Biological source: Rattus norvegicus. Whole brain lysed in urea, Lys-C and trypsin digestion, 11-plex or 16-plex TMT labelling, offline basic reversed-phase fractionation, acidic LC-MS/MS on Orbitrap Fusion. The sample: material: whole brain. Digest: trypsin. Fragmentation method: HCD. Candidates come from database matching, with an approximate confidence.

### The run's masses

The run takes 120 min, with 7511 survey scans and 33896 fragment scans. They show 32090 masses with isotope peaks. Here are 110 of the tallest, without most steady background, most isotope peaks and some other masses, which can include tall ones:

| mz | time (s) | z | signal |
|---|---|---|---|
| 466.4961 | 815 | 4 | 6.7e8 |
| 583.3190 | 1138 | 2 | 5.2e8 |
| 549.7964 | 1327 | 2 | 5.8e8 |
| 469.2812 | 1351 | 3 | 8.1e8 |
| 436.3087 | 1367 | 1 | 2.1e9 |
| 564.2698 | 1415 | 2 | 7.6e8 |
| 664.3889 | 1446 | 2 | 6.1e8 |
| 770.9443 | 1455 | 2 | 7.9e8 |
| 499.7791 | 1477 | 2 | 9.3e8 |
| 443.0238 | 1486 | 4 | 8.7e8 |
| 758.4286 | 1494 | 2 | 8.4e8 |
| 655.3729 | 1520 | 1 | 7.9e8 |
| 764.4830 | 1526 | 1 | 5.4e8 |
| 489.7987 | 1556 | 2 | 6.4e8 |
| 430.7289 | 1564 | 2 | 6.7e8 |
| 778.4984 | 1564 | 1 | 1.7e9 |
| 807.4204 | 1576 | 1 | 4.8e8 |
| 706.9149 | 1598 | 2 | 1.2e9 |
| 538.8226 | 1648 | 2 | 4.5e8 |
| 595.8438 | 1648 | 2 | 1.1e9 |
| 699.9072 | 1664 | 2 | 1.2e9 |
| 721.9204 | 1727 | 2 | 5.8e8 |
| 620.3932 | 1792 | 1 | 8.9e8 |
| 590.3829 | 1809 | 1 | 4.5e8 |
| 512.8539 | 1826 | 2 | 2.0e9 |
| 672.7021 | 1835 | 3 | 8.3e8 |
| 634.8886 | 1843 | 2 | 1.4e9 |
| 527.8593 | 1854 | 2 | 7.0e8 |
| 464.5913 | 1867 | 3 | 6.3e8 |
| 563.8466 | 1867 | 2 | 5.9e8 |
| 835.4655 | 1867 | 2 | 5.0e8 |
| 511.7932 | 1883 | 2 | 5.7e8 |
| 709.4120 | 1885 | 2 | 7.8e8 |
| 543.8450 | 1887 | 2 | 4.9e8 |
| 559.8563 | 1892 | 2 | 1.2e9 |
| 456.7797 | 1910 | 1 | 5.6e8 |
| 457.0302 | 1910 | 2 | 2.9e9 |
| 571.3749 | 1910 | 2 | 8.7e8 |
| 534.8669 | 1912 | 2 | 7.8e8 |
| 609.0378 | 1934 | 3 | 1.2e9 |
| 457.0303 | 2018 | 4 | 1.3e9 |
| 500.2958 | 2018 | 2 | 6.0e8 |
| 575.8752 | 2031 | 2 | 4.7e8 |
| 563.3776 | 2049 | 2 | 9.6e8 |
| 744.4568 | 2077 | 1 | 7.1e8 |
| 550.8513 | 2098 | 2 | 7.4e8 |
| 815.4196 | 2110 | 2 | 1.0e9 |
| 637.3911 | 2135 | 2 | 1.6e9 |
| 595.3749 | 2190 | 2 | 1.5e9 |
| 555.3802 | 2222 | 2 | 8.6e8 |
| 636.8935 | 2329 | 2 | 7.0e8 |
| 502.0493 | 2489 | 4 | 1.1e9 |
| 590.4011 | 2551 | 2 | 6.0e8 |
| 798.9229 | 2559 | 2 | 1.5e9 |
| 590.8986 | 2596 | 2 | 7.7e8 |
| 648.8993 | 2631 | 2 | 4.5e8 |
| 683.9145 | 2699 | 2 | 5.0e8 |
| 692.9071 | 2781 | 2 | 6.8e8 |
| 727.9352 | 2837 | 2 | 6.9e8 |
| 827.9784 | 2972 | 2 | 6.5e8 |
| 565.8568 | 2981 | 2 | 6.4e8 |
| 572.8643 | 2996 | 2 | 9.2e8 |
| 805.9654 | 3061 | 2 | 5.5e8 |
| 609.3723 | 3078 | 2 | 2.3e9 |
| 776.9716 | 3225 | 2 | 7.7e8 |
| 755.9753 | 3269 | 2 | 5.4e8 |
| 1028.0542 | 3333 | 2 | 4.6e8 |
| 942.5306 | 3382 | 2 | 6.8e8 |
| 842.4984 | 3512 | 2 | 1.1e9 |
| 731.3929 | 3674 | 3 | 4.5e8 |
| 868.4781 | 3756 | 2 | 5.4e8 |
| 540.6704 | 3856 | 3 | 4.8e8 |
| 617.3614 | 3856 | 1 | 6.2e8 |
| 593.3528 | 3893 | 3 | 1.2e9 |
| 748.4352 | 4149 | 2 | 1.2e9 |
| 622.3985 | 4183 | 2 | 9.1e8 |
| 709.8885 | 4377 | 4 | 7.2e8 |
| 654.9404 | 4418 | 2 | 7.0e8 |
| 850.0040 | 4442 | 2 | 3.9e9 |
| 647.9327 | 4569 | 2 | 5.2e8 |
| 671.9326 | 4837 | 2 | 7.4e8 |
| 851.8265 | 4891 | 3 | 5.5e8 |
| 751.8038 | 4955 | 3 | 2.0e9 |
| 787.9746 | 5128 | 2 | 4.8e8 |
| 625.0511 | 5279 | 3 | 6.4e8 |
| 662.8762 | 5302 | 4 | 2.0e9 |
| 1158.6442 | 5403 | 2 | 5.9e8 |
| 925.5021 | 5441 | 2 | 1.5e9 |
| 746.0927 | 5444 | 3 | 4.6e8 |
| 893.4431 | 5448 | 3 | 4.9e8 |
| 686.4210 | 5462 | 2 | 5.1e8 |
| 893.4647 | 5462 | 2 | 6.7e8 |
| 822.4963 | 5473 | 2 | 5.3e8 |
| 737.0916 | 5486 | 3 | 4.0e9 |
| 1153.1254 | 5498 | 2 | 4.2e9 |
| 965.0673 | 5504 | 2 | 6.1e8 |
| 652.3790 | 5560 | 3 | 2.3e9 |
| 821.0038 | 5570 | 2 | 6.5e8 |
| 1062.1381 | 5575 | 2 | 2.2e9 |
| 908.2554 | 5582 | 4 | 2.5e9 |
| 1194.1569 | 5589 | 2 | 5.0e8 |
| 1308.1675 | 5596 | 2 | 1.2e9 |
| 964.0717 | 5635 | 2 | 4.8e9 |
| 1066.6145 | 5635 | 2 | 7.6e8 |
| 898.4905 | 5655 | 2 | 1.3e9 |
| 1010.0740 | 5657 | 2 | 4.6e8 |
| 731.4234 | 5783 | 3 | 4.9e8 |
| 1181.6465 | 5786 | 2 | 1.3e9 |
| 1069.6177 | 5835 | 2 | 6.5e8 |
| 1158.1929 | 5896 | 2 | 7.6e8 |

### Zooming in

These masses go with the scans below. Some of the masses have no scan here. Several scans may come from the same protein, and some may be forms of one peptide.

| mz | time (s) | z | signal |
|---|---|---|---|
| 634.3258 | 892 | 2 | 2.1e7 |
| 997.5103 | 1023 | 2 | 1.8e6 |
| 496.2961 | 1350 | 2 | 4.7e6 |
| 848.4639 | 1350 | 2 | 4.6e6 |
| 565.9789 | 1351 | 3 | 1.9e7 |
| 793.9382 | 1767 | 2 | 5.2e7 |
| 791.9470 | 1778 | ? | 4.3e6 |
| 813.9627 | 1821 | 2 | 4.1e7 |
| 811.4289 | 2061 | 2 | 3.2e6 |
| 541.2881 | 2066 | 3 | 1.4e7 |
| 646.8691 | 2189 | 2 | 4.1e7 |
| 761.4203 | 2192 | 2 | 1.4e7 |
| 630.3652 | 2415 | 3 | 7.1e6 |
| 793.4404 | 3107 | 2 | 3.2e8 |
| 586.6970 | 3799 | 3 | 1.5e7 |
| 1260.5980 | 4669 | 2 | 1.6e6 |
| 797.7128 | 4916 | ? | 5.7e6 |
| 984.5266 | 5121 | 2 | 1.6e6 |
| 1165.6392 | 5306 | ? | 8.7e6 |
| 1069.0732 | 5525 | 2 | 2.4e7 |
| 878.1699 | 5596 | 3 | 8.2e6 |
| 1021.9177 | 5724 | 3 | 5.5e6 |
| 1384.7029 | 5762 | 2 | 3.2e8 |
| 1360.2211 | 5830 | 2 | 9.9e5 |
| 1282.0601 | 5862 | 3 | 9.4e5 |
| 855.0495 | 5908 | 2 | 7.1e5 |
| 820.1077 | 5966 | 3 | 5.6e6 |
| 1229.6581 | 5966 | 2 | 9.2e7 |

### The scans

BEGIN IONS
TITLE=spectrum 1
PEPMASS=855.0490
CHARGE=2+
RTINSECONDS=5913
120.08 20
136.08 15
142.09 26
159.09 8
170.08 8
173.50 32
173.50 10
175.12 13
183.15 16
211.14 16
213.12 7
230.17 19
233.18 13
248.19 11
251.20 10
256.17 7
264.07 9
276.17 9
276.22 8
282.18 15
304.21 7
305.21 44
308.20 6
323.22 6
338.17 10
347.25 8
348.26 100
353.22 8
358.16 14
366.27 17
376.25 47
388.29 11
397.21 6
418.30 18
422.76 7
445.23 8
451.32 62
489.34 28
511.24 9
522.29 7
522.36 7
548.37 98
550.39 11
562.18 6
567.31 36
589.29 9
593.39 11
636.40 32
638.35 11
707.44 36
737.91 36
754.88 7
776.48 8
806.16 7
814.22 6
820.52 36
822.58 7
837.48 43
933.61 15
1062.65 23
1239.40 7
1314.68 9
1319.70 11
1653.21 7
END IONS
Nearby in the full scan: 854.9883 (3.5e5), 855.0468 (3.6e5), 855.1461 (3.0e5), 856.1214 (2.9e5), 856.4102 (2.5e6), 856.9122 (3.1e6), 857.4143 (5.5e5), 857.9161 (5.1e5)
Peak labels: immonium F (120.08), cleaved tag (305.21), a1 (348.26), b1 (376.25), y1 (451.32), b2 (489.34), y2 (548.37), b3 (636.40), b4 (707.44), y4 (776.48), b5 (820.52), b6 (933.61), b7 (1062.65)
Top candidate: (+304.21)-ALFALLEVPK(+304.21) (confidence 0.99)
Source protein: FRY like transcription coactivator (Fryl, D3ZQY4)

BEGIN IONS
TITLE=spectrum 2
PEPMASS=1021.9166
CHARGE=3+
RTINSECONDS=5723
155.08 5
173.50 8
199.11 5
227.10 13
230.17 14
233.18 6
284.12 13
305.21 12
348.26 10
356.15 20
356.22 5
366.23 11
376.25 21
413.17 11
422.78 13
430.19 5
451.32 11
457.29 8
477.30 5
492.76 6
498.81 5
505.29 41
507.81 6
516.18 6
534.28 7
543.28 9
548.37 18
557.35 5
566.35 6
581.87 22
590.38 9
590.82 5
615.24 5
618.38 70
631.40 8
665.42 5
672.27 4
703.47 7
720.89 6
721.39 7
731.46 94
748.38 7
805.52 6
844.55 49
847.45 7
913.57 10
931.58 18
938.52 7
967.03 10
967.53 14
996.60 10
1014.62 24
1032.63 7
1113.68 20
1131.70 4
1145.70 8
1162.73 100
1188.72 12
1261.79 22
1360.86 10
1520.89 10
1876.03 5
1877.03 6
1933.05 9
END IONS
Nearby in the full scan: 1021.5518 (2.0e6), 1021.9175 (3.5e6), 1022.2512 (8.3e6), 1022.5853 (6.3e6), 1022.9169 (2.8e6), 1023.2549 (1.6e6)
Peak labels: internal-GP (155.08), internal-PE-CO (199.11), internal-PE (227.10), internal-GPE (284.12), cleaved tag (305.21), a1 (348.26), internal-PEE (356.15), internal-ELL (356.22), b1 (376.25), internal-GPEE (413.17), y1 (451.32), a2 (477.30), b2 (505.29), internal-PEEC(+57.02) (516.18), y2 (548.37), y7(2+) (581.87), a3 (590.38), internal-PEEC(+57.02)V (615.24), b3 (618.38), y8(2+) (631.40), a4 (703.47), b4 (731.46), y4 (805.52), b5 (844.55), b6-H2O (913.57), b6 (931.58), y13(2+) (938.52), y14(2+) (967.03), y14(2+) iso1 (967.53), b7-H2O (1014.62), b7 (1032.63), b8-H2O (1113.68), b8 (1131.70), y7-NH3 (1145.70), y7 (1162.73), b9 (1188.72), y8 (1261.79), y9 (1360.86), y10 (1520.89), y13 (1876.03), y13 iso1 (1877.03), y14 (1933.05)
Top candidate: (+304.21)-AELLISTVGPEEC(+57.02)VVPFLTRPK(+304.21) (confidence 0.99)
Source protein: Methionine--tRNA ligase, cytoplasmic (Mars1, D3Z941)

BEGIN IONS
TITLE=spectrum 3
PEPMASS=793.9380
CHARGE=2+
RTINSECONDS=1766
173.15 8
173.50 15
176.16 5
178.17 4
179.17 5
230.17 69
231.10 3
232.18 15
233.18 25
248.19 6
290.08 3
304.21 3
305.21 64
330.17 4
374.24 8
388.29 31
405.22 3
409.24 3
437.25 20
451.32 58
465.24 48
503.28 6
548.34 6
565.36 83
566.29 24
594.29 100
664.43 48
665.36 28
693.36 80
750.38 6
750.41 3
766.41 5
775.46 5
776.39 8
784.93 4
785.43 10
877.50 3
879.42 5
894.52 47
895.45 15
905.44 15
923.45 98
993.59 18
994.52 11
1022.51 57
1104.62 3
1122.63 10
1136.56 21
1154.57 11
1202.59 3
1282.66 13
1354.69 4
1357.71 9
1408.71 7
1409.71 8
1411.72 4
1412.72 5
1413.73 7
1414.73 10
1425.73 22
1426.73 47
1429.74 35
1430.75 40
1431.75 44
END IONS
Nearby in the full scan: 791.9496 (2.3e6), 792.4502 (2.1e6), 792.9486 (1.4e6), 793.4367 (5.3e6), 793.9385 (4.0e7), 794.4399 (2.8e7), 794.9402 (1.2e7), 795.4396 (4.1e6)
Peak labels: internal-TE (231.10), cleaved tag (305.21), internal-EVT (330.17), a1 (437.25), y1 (451.32), b1 (465.24), y2-NH3 (548.34), y2 (565.36), a2 (566.29), b2 (594.29), y3 (664.43), a3 (665.36), b3 (693.36), y4-H2O (775.46), b4-H2O (776.39), precursor-H2O(2+) (784.93), precursor-NH3(2+) (785.43), y5-NH3 (877.50), y5 (894.52), a5 (895.45), b5-H2O (905.44), b5 (923.45), y6 (993.59), a6 (994.52), b6 (1022.51), y7-H2O (1104.62), y7 (1122.63), b7 (1136.56)
Top candidate: (+304.21)-C(+57.02)EVTEVNK(+304.21) (confidence 0.99)
Source protein: Activator of 90 kDa heat shock protein ATPase homolog 1 (Ahsa1, M0R811)

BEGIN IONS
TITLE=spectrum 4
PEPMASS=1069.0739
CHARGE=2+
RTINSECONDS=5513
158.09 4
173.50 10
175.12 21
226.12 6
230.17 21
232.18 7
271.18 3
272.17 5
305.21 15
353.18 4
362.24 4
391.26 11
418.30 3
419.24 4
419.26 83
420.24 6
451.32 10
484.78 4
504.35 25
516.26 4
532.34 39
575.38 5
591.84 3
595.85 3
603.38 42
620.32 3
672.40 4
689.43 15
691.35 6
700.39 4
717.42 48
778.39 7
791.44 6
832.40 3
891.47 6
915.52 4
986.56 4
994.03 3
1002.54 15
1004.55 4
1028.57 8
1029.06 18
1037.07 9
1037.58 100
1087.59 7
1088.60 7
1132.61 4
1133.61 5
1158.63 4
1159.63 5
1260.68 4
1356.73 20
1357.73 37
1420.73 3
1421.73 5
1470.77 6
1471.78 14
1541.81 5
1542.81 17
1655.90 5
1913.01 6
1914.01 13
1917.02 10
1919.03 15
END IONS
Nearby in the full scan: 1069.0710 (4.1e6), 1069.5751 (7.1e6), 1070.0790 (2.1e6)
Peak labels: y1-NH3 (158.09), y1 (175.12), y2-NH3 (271.18), cleaved tag (305.21), a1 (391.26), y3 (419.24), b1 (419.26), a2 (504.35), y4-NH3 (516.26), b2 (532.34), a3 (575.38), b3 (603.38), y5 (620.32), a4 (689.43), y6 (691.35), b4-NH3 (700.39), b4 (717.42), y7 (778.39), y8 (891.47), b6 (915.52), b7 (986.56), y9 (1004.55), precursor-CH4SO(2+) (1037.07), y10-CH4SO (1087.59), y10-CH4SO iso1 (1088.60), y11-CH4SO (1158.63), y11-CH4SO iso1 (1159.63), y13-CH4SO (1356.73), y13 (1420.73), y14-CH4SO (1470.77), y15-CH4SO (1541.81)
Top candidate: (+304.21)-NIANPTAM(+15.99)LLSASNMLR (confidence 0.99)
Source protein: Isocitrate dehydrogenase [NAD] subunit beta, mitochondrial (Idh3B, Q68FX0)

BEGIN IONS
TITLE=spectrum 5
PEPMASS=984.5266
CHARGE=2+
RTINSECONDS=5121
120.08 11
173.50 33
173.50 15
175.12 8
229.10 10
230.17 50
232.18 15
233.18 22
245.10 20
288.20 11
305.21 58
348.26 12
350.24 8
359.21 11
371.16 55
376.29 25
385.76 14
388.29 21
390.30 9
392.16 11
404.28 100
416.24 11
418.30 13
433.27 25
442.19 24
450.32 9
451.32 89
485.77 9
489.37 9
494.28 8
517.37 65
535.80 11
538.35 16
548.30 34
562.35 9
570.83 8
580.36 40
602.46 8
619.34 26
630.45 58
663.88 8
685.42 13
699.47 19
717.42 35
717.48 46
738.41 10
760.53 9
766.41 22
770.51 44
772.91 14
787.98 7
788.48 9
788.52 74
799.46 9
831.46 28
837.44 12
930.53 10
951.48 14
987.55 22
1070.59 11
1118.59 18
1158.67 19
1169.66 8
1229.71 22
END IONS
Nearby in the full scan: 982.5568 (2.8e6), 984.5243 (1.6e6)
Peak labels: immonium F (120.08), cleaved tag (305.21), b1 (433.27), y1 (451.32), y2 (538.35), b2 (548.30), b3 (619.34), y3 (685.42), a4 (738.41), b4 (766.41), y4 (799.46), b5 (837.44), b6 (951.48)
Top candidate: (+304.21)-QDAFANFANFSK(+304.21) (confidence 0.99)
Source protein: Clathrin interactor 1 (Clint1, A0A0G2JW94)

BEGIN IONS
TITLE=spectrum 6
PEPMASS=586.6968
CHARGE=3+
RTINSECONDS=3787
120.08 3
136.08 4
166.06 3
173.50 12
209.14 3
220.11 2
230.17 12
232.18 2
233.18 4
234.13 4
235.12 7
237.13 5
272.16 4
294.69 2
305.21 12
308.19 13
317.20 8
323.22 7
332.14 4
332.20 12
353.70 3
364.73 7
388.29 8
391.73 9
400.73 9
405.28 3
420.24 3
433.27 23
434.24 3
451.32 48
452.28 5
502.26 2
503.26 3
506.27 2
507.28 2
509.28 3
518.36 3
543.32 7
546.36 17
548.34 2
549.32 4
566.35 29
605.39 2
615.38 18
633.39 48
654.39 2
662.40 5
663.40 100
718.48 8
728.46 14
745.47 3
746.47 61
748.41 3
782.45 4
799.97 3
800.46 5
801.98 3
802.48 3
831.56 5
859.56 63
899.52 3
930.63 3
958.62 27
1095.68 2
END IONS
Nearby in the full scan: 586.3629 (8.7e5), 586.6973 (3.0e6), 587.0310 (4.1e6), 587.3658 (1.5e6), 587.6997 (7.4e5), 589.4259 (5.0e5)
Peak labels: internal-VH-CO (209.14), internal-HP (235.12), internal-VH (237.13), cleaved tag (305.21), y3(2+) (332.20), y4-H2O(2+) (391.73), y4(2+) (400.73), a1 (405.28), b1 (433.27), y1 (451.32), a2 (518.36), b2 (546.36), b7(2+) (548.34), y2-NH3 (549.32), y2 (566.35), a3 (605.39), b3-H2O (615.38), b3 (633.39), b9(2+) (654.39), y3 (663.40), a4 (718.48), b4-H2O (728.46), b4 (746.47), y4-H2O (782.45), y4 (800.46), a5 (831.56), b5 (859.56), y5 (899.52), a6 (930.63), b6 (958.62), b7 (1095.68)
Top candidate: (+304.21)-QLSILVHPDK(+304.21) (confidence 0.99)
Source protein: DnaJ homolog subfamily C member 8 (Dnajc8, Q642C0)

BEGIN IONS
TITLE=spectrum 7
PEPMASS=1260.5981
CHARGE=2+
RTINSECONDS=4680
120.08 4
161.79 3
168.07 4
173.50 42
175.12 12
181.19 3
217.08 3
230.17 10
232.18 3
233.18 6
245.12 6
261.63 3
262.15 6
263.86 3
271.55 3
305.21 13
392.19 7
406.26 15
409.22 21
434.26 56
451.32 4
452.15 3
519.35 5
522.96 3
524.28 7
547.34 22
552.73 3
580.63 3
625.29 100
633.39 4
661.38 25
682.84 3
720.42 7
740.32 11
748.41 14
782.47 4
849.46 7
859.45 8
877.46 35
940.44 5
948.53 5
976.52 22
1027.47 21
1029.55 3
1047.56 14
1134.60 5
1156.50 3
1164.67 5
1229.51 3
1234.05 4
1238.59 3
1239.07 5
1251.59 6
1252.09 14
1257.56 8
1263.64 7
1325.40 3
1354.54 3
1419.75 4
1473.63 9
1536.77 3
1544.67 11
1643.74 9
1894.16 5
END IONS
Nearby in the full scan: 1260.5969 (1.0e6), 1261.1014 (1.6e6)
Peak labels: immonium F (120.08), y1 (175.12), internal-SE (217.08), y2-NH3 (245.12), y2 (262.15), cleaved tag (305.21), y3-NH3 (392.19), a1 (406.26), y3 (409.22), b1 (434.26), a2 (519.35), b2 (547.34), y5 (625.29), a3 (633.39), b3 (661.38), a4 (720.42), y6 (740.32), b4 (748.41), a5 (849.46), b5-H2O (859.45), b5 (877.46), y8 (940.44), a6 (948.53), b6 (976.52), y9 (1027.47), b7-H2O (1029.55), b7 (1047.56), b8 (1134.60), precursor-H2O(2+) (1251.59), precursor-NH3(2+) (1252.09), y11 (1257.56), b9 (1263.64), y13 (1473.63), y14 (1544.67), y15 (1643.74)
Top candidate: (+304.21)-ELNSEVASETESTVDSEFSR (confidence 0.99)
Source protein: Dystrobrevin, alpha (Dtna, A0A8I6AQU5)

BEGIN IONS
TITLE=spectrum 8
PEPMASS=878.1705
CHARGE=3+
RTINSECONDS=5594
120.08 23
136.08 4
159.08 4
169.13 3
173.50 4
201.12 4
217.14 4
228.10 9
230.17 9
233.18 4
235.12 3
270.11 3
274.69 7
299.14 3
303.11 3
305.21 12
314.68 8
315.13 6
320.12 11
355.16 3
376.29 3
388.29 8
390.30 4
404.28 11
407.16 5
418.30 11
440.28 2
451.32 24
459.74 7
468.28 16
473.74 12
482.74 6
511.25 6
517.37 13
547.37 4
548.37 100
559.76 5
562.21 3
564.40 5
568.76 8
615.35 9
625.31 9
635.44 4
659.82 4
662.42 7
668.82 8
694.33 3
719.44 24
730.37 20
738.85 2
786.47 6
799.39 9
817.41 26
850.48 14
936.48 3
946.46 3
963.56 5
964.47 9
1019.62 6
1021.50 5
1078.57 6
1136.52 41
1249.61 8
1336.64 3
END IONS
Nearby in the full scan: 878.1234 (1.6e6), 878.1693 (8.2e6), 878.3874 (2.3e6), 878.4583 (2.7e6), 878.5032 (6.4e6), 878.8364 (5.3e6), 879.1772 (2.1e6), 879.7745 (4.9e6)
Peak labels: immonium Y (136.08), cleaved tag (305.21), a1 (376.29), b1 (404.28), y1 (451.32), b2 (517.37), y2 (564.40), y3 (635.44), b5 (786.47), y6 (1019.62), b7 (1078.57)
Top candidate: (+304.21)-VLPGDYEILATHPTWALK(+304.21) (confidence 0.90)
Source protein: Nodal modulator 1 (Nomo1, D3ZSA9)

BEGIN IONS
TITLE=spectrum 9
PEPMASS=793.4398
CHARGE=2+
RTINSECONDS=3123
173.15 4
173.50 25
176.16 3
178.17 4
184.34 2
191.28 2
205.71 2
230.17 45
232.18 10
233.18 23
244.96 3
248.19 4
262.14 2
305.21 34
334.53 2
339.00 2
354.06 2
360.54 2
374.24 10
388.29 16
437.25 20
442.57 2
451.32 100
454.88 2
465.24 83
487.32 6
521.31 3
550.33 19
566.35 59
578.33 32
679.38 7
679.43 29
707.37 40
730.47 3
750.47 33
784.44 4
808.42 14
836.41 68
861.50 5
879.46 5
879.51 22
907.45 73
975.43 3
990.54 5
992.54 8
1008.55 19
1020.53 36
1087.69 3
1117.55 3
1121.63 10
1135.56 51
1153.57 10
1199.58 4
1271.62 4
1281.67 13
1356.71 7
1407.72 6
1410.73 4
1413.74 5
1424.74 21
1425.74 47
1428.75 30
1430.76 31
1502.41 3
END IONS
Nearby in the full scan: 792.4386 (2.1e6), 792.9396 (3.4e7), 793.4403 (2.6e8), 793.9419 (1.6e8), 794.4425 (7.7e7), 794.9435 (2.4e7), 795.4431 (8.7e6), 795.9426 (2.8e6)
Peak labels: cleaved tag (305.21), a1 (437.25), y1 (451.32), b1 (465.24), a2 (550.33), y2 (566.35), b2 (578.33), a3 (679.38), y3 (679.43), b3 (707.37), y4 (750.47), precursor-H2O(2+) (784.44), a4 (808.42), b4 (836.41), y5-H2O (861.50), a5 (879.46), y5 (879.51), b5 (907.45), y6-H2O (990.54), a6 (992.54), y6 (1008.55), b6 (1020.53), b7-H2O (1117.55), y7 (1121.63), b7 (1135.56)
Top candidate: (+304.21)-C(+57.02)IEEAIDK(+304.21) (confidence 0.99)
Source protein: Glutamine synthetase (Glul, P09606)

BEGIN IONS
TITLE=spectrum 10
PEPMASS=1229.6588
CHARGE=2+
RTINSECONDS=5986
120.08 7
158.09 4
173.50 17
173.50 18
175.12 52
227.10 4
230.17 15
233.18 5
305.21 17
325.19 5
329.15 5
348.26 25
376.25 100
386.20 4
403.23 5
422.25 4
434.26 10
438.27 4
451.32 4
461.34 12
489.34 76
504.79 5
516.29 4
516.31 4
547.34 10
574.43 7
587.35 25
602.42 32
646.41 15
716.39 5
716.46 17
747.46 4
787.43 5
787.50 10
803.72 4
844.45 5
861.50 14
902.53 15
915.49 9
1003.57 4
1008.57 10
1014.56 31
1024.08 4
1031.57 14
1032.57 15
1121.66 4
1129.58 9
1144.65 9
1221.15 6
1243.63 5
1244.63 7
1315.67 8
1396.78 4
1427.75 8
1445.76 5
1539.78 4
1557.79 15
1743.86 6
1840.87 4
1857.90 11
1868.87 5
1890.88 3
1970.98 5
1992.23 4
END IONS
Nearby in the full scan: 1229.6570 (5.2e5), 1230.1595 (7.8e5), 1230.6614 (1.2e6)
Peak labels: y1-NH3 (158.09), y1 (175.12), cleaved tag (305.21), internal-NDV (329.15), a1 (348.26), b1 (376.25), y3-NH3 (386.20), y3 (403.23), a2 (461.34), b2 (489.34), y4 (516.31), a3 (574.43), y5 (587.35), b3 (602.42), y6 (716.39), b4 (716.46), y7 (787.43), b5 (787.50), y8 (844.45), b6 (902.53), y9 (915.49), a7 (1003.57), y10 (1014.56), b7 (1031.57), b7 iso1 (1032.57), y11 (1129.58), b8 (1144.65), precursor-NH3(2+) (1221.15), y12 (1243.63), y12 iso1 (1244.63), y14 (1427.75)
Top candidate: (+304.21)-ALINADELANDVAGAEALLDR (confidence 0.99)
Source protein: Spectrin alpha chain, non-erythrocytic 1 (Sptan1, P16086)

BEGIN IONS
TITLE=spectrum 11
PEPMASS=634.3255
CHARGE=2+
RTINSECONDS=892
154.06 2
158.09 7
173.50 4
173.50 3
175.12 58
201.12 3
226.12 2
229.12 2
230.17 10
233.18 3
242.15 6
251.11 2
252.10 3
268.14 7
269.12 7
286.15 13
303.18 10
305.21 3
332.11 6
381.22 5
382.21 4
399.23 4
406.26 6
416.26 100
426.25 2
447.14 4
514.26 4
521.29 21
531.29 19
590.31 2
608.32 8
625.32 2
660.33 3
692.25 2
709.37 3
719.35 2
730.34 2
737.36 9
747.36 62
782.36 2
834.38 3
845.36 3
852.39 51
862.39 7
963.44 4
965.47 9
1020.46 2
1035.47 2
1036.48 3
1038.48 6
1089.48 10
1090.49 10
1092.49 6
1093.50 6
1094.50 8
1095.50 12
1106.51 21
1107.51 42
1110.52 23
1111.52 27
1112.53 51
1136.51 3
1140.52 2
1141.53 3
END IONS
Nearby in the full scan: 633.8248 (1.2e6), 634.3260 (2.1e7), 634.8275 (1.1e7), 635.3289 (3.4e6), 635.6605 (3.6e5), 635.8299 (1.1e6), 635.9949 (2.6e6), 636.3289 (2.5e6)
Peak labels: y1-NH3 (158.09), y1 (175.12), internal-DL-CO (201.12), internal-DL (229.12), internal-LQ (242.15), y2-NH3 (286.15), y2 (303.18), cleaved tag (305.21), internal-DSE (332.11), y3-NH3 (399.23), b1 (406.26), y3 (416.26), internal-DSED (447.14), y4-NH3 (514.26), b2 (521.29), y4 (531.29), b3-H2O (590.31), b3 (608.32), precursor-H2O(2+) (625.32), y5 (660.33), a4 (709.37), b4-H2O (719.35), y6-NH3 (730.34), b4 (737.36), y6 (747.36), b5-H2O (834.38), y7-NH3 (845.36), b5 (852.39), y7 (862.39), b6 (965.47)
Top candidate: (+304.21)-TDSEDLQR (confidence 0.99)
Source protein: Prolyl endopeptidase-like (Prepl, Q5HZA6)

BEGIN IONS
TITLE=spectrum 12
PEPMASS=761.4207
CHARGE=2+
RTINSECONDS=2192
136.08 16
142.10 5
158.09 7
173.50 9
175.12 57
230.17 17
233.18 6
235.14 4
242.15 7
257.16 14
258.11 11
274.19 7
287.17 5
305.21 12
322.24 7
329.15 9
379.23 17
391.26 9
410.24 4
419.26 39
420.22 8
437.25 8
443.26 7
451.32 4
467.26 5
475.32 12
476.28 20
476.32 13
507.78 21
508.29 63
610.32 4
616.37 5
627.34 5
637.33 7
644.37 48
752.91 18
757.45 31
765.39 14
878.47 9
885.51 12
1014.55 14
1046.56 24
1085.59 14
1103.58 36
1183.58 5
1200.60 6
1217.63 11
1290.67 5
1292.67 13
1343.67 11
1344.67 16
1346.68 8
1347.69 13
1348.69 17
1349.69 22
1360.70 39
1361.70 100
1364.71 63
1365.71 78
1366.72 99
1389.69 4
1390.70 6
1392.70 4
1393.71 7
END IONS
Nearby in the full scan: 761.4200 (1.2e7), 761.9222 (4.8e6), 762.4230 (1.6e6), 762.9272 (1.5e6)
Peak labels: immonium Y (136.08), y1-NH3 (158.09), y1 (175.12), internal-LQ (242.15), y2-NH3 (257.16), internal-QE (258.11), y2 (274.19), cleaved tag (305.21), internal-QEA (329.15), a1 (391.26), internal-PALQ (410.24), b1 (419.26), y3-NH3 (420.22), y3 (437.25), b2 (476.28), y4 (508.29), internal-PALQEA (610.32), a4 (616.37), b4-NH3 (627.34), y5 (637.33), b4 (644.37), precursor-NH3(2+) (752.91), b5 (757.45), y6 (765.39), y7 (878.47), b6 (885.51), b7 (1014.55), y9 (1046.56), b8 (1085.59), y10 (1103.58)
Top candidate: (+304.21)-NGPALQEAYVR (confidence 0.99)
Source protein: Drebrin-like protein (Dbnl, Q9JHL4)

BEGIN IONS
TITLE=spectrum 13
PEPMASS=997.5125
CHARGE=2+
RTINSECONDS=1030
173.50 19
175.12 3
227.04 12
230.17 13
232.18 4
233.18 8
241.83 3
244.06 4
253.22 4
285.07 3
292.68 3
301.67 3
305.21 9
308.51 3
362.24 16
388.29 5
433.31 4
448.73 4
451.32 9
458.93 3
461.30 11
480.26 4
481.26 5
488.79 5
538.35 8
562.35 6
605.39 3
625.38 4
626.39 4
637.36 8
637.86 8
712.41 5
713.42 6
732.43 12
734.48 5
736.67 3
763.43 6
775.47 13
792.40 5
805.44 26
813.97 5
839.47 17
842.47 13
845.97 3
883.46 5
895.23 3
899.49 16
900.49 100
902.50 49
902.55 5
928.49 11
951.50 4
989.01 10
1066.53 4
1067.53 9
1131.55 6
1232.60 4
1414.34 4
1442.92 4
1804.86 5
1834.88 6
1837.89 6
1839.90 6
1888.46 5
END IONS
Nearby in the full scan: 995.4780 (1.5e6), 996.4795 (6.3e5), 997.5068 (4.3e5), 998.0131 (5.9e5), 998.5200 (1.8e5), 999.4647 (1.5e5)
Peak labels: cleaved tag (305.21), b1 (362.24), a2 (433.31), y1 (451.32), b2 (461.30), y2 (538.35), b3 (562.35), y3 (625.38), y4 (712.41), b5 (763.43), y6 (928.49), b7 (951.50), precursor-NH3(2+) (989.01), b8 (1066.53)
Top candidate: (+304.21)-GVTSNTSDSESSSK(+304.21) (confidence 0.99)
Source protein: Disks large homolog 3 (Dlg3, Q62936)

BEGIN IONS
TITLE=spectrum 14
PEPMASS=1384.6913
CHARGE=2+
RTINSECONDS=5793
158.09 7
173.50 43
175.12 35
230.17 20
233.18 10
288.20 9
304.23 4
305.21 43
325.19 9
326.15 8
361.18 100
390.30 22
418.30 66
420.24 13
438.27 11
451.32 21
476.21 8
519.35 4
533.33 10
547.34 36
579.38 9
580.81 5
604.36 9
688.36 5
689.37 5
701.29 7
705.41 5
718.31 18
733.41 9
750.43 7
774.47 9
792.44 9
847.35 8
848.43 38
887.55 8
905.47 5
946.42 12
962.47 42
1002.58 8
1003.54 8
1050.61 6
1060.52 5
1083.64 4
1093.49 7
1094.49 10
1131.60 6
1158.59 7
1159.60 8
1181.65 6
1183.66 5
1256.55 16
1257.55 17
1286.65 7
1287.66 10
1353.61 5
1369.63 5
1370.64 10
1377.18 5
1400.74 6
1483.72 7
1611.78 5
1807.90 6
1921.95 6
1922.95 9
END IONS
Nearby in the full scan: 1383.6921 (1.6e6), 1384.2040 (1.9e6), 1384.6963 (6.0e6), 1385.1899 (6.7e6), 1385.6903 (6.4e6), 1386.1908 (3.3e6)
Peak labels: y1-NH3 (158.09), y1 (175.12), cleaved tag (305.21), internal-PVQ (325.19), y3 (361.18), a1 (390.30), b1 (418.30), internal-PVQL (438.27), y4 (476.21), a2 (519.35), b2 (547.34), b3 (604.36), y6-NH3 (701.29), a4 (705.41), y6 (718.31), b4 (733.41), y7 (847.35), b5 (848.43), y8 (946.42), b6 (962.47), y9 (1093.49), b8 (1158.59), b8 iso1 (1159.60), y10 (1256.55), y10 iso1 (1257.55), b9 (1286.65), b9 iso1 (1287.66), y11 (1369.63)
Top candidate: (+304.21)-LEGEDNPVQLIYFVENQDGER (confidence 0.99)
Source protein: KIAA1549 homolog (Kiaa1549, D3Z9D0)

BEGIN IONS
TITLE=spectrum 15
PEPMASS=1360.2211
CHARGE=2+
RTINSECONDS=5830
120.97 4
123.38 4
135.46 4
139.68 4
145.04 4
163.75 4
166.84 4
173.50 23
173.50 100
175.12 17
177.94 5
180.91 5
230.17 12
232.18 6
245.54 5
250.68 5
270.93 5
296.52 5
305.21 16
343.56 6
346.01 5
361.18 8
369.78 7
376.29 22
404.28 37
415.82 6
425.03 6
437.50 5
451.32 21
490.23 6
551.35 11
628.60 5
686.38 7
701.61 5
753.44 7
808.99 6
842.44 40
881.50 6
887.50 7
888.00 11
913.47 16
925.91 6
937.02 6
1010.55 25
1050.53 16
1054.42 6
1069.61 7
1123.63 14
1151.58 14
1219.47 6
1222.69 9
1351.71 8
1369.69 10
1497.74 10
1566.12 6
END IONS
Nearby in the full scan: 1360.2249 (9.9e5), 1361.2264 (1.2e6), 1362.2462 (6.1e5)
Peak labels: y1 (175.12), cleaved tag (305.21), y3 (361.18), a1 (376.29), b1 (404.28), y4 (490.23), b2 (551.35), b4 (753.44), y8 (842.44), b5 (881.50), y9 (913.47), b6 (1010.55), y10 (1050.53), b7 (1123.63), y11 (1151.58), b8 (1222.69), precursor-NH3(2+) (1351.71), y13 (1369.69), y14 (1497.74)
Top candidate: (+304.21)-VFTTQELVQAFTHAPAALEADR (confidence 0.99)
Source protein: Activator of 90 kDa heat shock protein ATPase homolog 1 (Ahsa1, M0R811)

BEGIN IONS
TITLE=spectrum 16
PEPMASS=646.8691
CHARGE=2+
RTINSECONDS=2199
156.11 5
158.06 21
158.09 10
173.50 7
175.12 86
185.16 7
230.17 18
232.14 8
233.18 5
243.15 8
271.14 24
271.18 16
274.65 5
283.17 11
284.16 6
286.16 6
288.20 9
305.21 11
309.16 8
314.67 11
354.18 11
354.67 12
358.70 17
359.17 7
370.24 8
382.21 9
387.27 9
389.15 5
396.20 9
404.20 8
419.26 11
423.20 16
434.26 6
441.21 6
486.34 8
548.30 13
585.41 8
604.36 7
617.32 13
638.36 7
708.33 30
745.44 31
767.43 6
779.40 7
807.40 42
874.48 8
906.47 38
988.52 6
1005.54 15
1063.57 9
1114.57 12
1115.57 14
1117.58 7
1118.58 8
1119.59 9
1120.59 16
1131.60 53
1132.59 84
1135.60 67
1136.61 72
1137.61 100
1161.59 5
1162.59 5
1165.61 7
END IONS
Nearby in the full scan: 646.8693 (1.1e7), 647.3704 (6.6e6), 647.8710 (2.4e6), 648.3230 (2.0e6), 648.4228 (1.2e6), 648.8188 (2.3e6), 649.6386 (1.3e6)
Peak labels: y1-NH3 (158.09), y1 (175.12), y2-NH3 (271.18), y2 (288.20), cleaved tag (305.21), internal-C(+57.02)VV (359.17), y3-NH3 (370.24), y3 (387.27), internal-EC(+57.02)V (389.15), b1 (419.26), y4 (486.34), b2 (548.30), y5 (585.41), precursor-NH3(2+) (638.36), b3 (708.33), y6 (745.44), a4 (779.40), b4 (807.40), y7 (874.48), b5 (906.47), b6 (1005.54)
Top candidate: (+304.21)-NEC(+57.02)VVVIR (confidence 0.99)
Source protein: Eukaryotic translation initiation factor 2 subunit 1 (Eif2s1, P68101)

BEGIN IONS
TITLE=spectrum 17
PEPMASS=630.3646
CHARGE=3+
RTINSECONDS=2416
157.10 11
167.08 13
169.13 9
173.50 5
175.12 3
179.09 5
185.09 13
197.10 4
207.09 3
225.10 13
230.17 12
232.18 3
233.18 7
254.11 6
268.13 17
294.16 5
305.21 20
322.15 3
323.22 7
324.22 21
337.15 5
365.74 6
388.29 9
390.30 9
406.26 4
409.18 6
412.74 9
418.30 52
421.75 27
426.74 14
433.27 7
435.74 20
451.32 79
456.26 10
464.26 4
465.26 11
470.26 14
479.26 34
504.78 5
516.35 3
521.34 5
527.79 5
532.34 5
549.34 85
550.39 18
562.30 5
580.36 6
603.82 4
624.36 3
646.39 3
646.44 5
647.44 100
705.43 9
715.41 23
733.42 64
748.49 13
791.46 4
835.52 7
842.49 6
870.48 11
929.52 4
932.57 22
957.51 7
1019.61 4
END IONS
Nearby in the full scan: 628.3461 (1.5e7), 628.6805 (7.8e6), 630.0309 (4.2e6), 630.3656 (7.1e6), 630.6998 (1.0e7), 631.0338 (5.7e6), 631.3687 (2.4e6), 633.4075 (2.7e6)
Peak labels: internal-PS-CO (157.10), internal-PS-H2O (167.08), internal-PS (185.09), internal-SH-CO (197.10), internal-SH-H2O (207.09), internal-SH (225.10), cleaved tag (305.21), internal-PSH (322.15), y3(2+) (324.22), y4-H2O(2+) (365.74), a1 (390.30), internal-PSHS (409.18), b1 (418.30), b5-H2O(2+) (426.74), b5(2+) (435.74), y1 (451.32), b6-H2O(2+) (470.26), b6(2+) (479.26), a2 (521.34), b7(2+) (527.79), b2 (549.34), y2 (550.39), b8-H2O(2+) (562.30), precursor-H2O(3+) (624.36), b3 (646.39), y3 (647.44), a4 (705.43), b4-H2O (715.41), b4 (733.42), y4 (748.49), y5 (835.52), a5 (842.49), b5 (870.48), a6 (929.52), y6 (932.57), b6 (957.51), y7 (1019.61)
Top candidate: (+304.21)-LMPSHSPSTPVK(+304.21) (confidence 0.99)
Source protein: Uncharacterized protein C6orf136 homolog (Q6MG12)

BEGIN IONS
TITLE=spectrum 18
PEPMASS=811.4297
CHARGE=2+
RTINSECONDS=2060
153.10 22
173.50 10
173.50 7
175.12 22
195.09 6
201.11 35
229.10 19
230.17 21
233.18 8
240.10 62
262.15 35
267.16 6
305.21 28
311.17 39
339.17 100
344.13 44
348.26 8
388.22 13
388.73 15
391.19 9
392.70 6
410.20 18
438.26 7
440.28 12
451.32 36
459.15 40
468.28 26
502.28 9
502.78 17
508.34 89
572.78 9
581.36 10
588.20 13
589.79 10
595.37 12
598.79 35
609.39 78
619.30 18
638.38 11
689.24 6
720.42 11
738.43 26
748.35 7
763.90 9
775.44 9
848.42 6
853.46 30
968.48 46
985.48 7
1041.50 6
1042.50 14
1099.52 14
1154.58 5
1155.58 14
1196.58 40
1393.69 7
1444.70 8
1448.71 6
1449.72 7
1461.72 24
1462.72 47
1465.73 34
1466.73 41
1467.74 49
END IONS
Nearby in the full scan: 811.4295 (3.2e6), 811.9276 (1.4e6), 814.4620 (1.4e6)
Peak labels: y1 (175.12), y2 (262.15), cleaved tag (305.21), y3 (391.19), a1 (440.28), b1 (468.28), b6(2+) (502.28), b2 (581.36), y5 (619.30), b3 (638.38), y6 (748.35), b4 (775.44), y9 (1041.50), y10 (1154.58)
Top candidate: (+304.21)-YLGHVEVEESR (confidence 0.90)
Source protein: Numb-like protein (Numbl, A1L1I3)

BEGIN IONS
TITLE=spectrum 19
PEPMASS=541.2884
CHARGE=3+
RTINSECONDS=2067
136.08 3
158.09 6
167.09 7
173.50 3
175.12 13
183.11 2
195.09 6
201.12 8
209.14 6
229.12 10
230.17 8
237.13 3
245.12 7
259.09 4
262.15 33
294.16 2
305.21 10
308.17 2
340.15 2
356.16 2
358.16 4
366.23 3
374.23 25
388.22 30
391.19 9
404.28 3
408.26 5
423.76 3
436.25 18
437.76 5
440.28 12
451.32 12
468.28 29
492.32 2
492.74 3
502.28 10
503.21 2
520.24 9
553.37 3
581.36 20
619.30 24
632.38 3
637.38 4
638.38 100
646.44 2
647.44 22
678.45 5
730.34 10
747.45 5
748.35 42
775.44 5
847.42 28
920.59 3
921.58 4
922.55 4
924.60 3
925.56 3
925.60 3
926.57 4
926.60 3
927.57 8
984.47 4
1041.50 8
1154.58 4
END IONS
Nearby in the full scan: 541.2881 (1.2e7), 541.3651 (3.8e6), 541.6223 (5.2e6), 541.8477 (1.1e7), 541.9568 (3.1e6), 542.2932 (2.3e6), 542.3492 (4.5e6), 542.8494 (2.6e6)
Same neutral mass as scan 18, in a different charge state and at about the same time. The peaks in common include that scan's b6(2+), y1, y2, y3, y5, y6, y9 and y10.
Peak labels: immonium Y (136.08), y1-NH3 (158.09), internal-GH-CO (167.09), y1 (175.12), internal-GH (195.09), internal-VE-CO (201.12), internal-HV-CO (209.14), internal-VE (229.12), internal-HV (237.13), y2-NH3 (245.12), internal-EE (259.09), y2 (262.15), internal-GHV (294.16), cleaved tag (305.21), internal-LGH (308.17), internal-EVE-H2O (340.15), internal-EVE (358.16), b4(2+) (388.22), y3 (391.19), b5(2+) (437.76), a1 (440.28), b1 (468.28), y8(2+) (492.74), b6(2+) (502.28), y4-NH3 (503.21), y4 (520.24), a2 (553.37), b2 (581.36), y5 (619.30), b3 (638.38), y6-H2O (730.34), a4 (747.45), y6 (748.35), b4 (775.44), y7 (847.42), y8 (984.47), y9 (1041.50), y10 (1154.58)
Top candidate: (+304.21)-YLGHVEVEESR (confidence 0.99)
Source protein: Numb-like protein (Numbl, A1L1I3)

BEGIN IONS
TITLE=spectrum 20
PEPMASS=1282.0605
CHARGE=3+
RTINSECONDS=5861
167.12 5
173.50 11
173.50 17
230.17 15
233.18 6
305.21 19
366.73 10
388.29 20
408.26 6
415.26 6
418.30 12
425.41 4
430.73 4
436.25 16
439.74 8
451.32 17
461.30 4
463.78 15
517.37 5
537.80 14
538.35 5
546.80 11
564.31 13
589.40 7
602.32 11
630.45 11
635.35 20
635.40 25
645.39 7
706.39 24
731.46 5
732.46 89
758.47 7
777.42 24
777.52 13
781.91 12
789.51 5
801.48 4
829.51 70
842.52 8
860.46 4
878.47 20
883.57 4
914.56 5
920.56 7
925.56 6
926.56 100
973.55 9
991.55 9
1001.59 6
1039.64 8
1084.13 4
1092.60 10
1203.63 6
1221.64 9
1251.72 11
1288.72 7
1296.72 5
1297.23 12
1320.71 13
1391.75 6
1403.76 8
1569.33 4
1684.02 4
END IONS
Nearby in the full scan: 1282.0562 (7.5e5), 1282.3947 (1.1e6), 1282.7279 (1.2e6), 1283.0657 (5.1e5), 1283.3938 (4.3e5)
Peak labels: cleaved tag (305.21), y4(2+) (366.73), a1 (408.26), y5(2+) (415.26), b1 (436.25), y1 (451.32), y6(2+) (463.78), y2 (538.35), b2 (564.31), internal-GVK(+304.21) (589.40), b3 (635.35), y3 (635.40), internal-K(+304.21)PD (645.39), b4 (706.39), y4 (732.46), internal-K(+304.21)PDL (758.47), b5 (777.42), y5 (829.51), y10(2+) (842.52), b6-H2O (860.46), b6 (878.47), y12(2+) (920.56), y6 (926.56), b7-H2O (973.55), b7 (991.55), y7 (1039.64), b8 (1092.60), b9-H2O (1203.63), b9 (1221.64), y9 (1251.72), b20-NH3(2+) (1288.72), b20(2+) (1297.23), b10 (1320.71), b11 (1391.75), y10 (1684.02)
Top candidate: (+304.21)-MQAAATLTEVANGIESLGVK(+304.21)PDLPPPPSK(+304.21) (confidence 0.99)
Source protein: Host cell factor 1 (Hcfc1, D3ZN95)

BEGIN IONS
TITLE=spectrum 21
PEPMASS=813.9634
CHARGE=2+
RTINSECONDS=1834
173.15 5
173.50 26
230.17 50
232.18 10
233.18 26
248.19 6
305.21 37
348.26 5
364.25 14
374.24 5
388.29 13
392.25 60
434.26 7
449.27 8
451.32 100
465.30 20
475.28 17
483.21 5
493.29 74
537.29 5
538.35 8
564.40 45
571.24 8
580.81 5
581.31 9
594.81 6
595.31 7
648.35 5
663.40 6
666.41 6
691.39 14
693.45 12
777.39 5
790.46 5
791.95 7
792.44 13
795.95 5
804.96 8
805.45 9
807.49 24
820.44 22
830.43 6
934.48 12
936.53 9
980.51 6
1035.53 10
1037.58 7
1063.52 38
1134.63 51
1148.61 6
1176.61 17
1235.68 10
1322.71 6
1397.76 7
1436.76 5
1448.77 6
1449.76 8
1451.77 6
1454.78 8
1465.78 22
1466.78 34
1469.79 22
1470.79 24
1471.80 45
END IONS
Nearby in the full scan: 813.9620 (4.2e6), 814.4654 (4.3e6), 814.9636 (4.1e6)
Peak labels: cleaved tag (305.21), a1 (364.25), b1 (392.25), y1 (451.32), a2 (465.30), b2-H2O (475.28), b2 (493.29), y2 (564.40), internal-PTENE (571.24), a4 (663.40), b4 (691.39), y3 (693.45), y4-NH3 (790.46), a5 (792.44), precursor-H2O(2+) (804.96), precursor-NH3(2+) (805.45), y4 (807.49), b5 (820.44), b6 (934.48), y5 (936.53), a7 (1035.53), y6 (1037.58), b7 (1063.52), y7 (1134.63), a8 (1148.61), b8 (1176.61), y8 (1235.68)
Top candidate: (+304.21)-STPTENELK(+304.21) (confidence 0.99)
Source protein: Trafficking protein particle complex subunit 2-like protein (Trappc2l, B2RYU6)

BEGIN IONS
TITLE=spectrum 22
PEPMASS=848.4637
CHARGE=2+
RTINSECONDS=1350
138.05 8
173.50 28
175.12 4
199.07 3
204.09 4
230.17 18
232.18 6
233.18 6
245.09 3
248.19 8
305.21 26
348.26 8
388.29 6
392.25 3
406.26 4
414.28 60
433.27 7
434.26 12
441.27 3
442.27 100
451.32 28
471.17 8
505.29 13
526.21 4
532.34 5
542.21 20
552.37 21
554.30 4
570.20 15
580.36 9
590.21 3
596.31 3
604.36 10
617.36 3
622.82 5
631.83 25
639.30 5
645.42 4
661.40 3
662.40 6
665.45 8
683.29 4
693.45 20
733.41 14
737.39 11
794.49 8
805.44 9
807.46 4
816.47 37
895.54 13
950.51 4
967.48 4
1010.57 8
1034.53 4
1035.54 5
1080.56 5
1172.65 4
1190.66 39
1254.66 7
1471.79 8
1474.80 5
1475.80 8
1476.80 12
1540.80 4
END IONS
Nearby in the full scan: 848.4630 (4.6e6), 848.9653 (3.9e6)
Peak labels: cleaved tag (305.21), a1 (414.28), b1 (442.27), y1 (451.32), y2 (552.37), internal-PM(+15.99)DTE (590.21), y3 (665.45), b4-CH4SO (737.39), y4 (794.49), precursor-CH4SO(2+) (816.47), y5 (895.54), b6-CH4SO (967.48), y6 (1010.57), b7-CH4SO (1080.56), y8-CH4SO (1190.66), y8 (1254.66)
Top candidate: (+304.21)-HPM(+15.99)DTEITK(+304.21) (confidence 0.99)
Source protein: AP-2 complex subunit alpha-2 (Ap2a2, P18484)

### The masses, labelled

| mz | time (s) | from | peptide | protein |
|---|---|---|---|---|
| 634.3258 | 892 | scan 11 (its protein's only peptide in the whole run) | (+304.21)-TDSEDLQR | Prepl (rests on one peptide) |
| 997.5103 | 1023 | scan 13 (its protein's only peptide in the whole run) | (+304.21)-GVTSNTSDSESSSK(+304.21) | Dlg3 (rests on one peptide) |
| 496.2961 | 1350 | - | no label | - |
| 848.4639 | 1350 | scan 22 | (+304.21)-HPM(+15.99)DTEITK(+304.21) | Ap2a2 |
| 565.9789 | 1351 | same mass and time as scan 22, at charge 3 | (+304.21)-HPM(+15.99)DTEITK(+304.21) | Ap2a2 |
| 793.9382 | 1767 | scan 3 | (+304.21)-C(+57.02)EVTEVNK(+304.21) | Ahsa1 |
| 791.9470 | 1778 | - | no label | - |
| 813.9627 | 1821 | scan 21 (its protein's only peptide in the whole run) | (+304.21)-STPTENELK(+304.21) | Trappc2l (rests on one peptide) |
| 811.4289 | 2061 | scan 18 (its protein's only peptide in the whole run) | (+304.21)-YLGHVEVEESR | Numbl (rests on one peptide) |
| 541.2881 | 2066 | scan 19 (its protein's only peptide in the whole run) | (+304.21)-YLGHVEVEESR | Numbl (rests on one peptide) |
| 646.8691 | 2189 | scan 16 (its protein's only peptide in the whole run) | (+304.21)-NEC(+57.02)VVVIR | Eif2s1 (rests on one peptide) |
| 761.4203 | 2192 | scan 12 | (+304.21)-NGPALQEAYVR | Dbnl |
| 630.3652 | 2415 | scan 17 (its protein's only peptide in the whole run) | (+304.21)-LMPSHSPSTPVK(+304.21) | Uncharacterized protein C6orf136 homolog (Q6MG12) (rests on one peptide) |
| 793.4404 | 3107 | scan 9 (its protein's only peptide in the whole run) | (+304.21)-C(+57.02)IEEAIDK(+304.21) | Glul (rests on one peptide) |
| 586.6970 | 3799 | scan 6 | (+304.21)-QLSILVHPDK(+304.21) | Dnajc8 |
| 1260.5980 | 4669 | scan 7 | (+304.21)-ELNSEVASETESTVDSEFSR | Dtna |
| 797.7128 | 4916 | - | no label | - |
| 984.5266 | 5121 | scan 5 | (+304.21)-QDAFANFANFSK(+304.21) | Clint1 |
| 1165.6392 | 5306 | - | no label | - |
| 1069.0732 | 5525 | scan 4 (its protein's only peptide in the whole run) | (+304.21)-NIANPTAM(+15.99)LLSASNMLR | Idh3B (rests on one peptide) |
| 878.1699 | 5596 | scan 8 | (+304.21)-VLPGDYEILATHPTWALK(+304.21) | Nomo1 |
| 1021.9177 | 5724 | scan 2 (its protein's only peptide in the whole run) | (+304.21)-AELLISTVGPEEC(+57.02)VVPFLTRPK(+304.21) | Mars1 (rests on one peptide) |
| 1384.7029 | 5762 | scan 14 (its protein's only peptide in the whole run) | (+304.21)-LEGEDNPVQLIYFVENQDGER | KIAA1549 homolog (D3Z9D0) (rests on one peptide) |
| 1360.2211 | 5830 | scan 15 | (+304.21)-VFTTQELVQAFTHAPAALEADR | Ahsa1 |
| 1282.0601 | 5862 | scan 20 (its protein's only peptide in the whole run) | (+304.21)-MQAAATLTEVANGIESLGVK(+304.21)PDLPPPPSK(+304.21) | Hcfc1 (rests on one peptide) |
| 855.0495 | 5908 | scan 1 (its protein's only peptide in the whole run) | (+304.21)-ALFALLEVPK(+304.21) | Fryl (rests on one peptide) |
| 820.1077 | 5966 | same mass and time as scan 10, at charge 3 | (+304.21)-ALINADELANDVAGAEALLDR | Sptan1 |
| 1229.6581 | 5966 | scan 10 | (+304.21)-ALINADELANDVAGAEALLDR | Sptan1 |

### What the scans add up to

- Scans 3 and 15: 2 peptides of Activator of 90 kDa heat shock protein ATPase homolog 1 (Ahsa1, M0R811). These scans cover residues 56-63 and 225-246 of its 338 residues.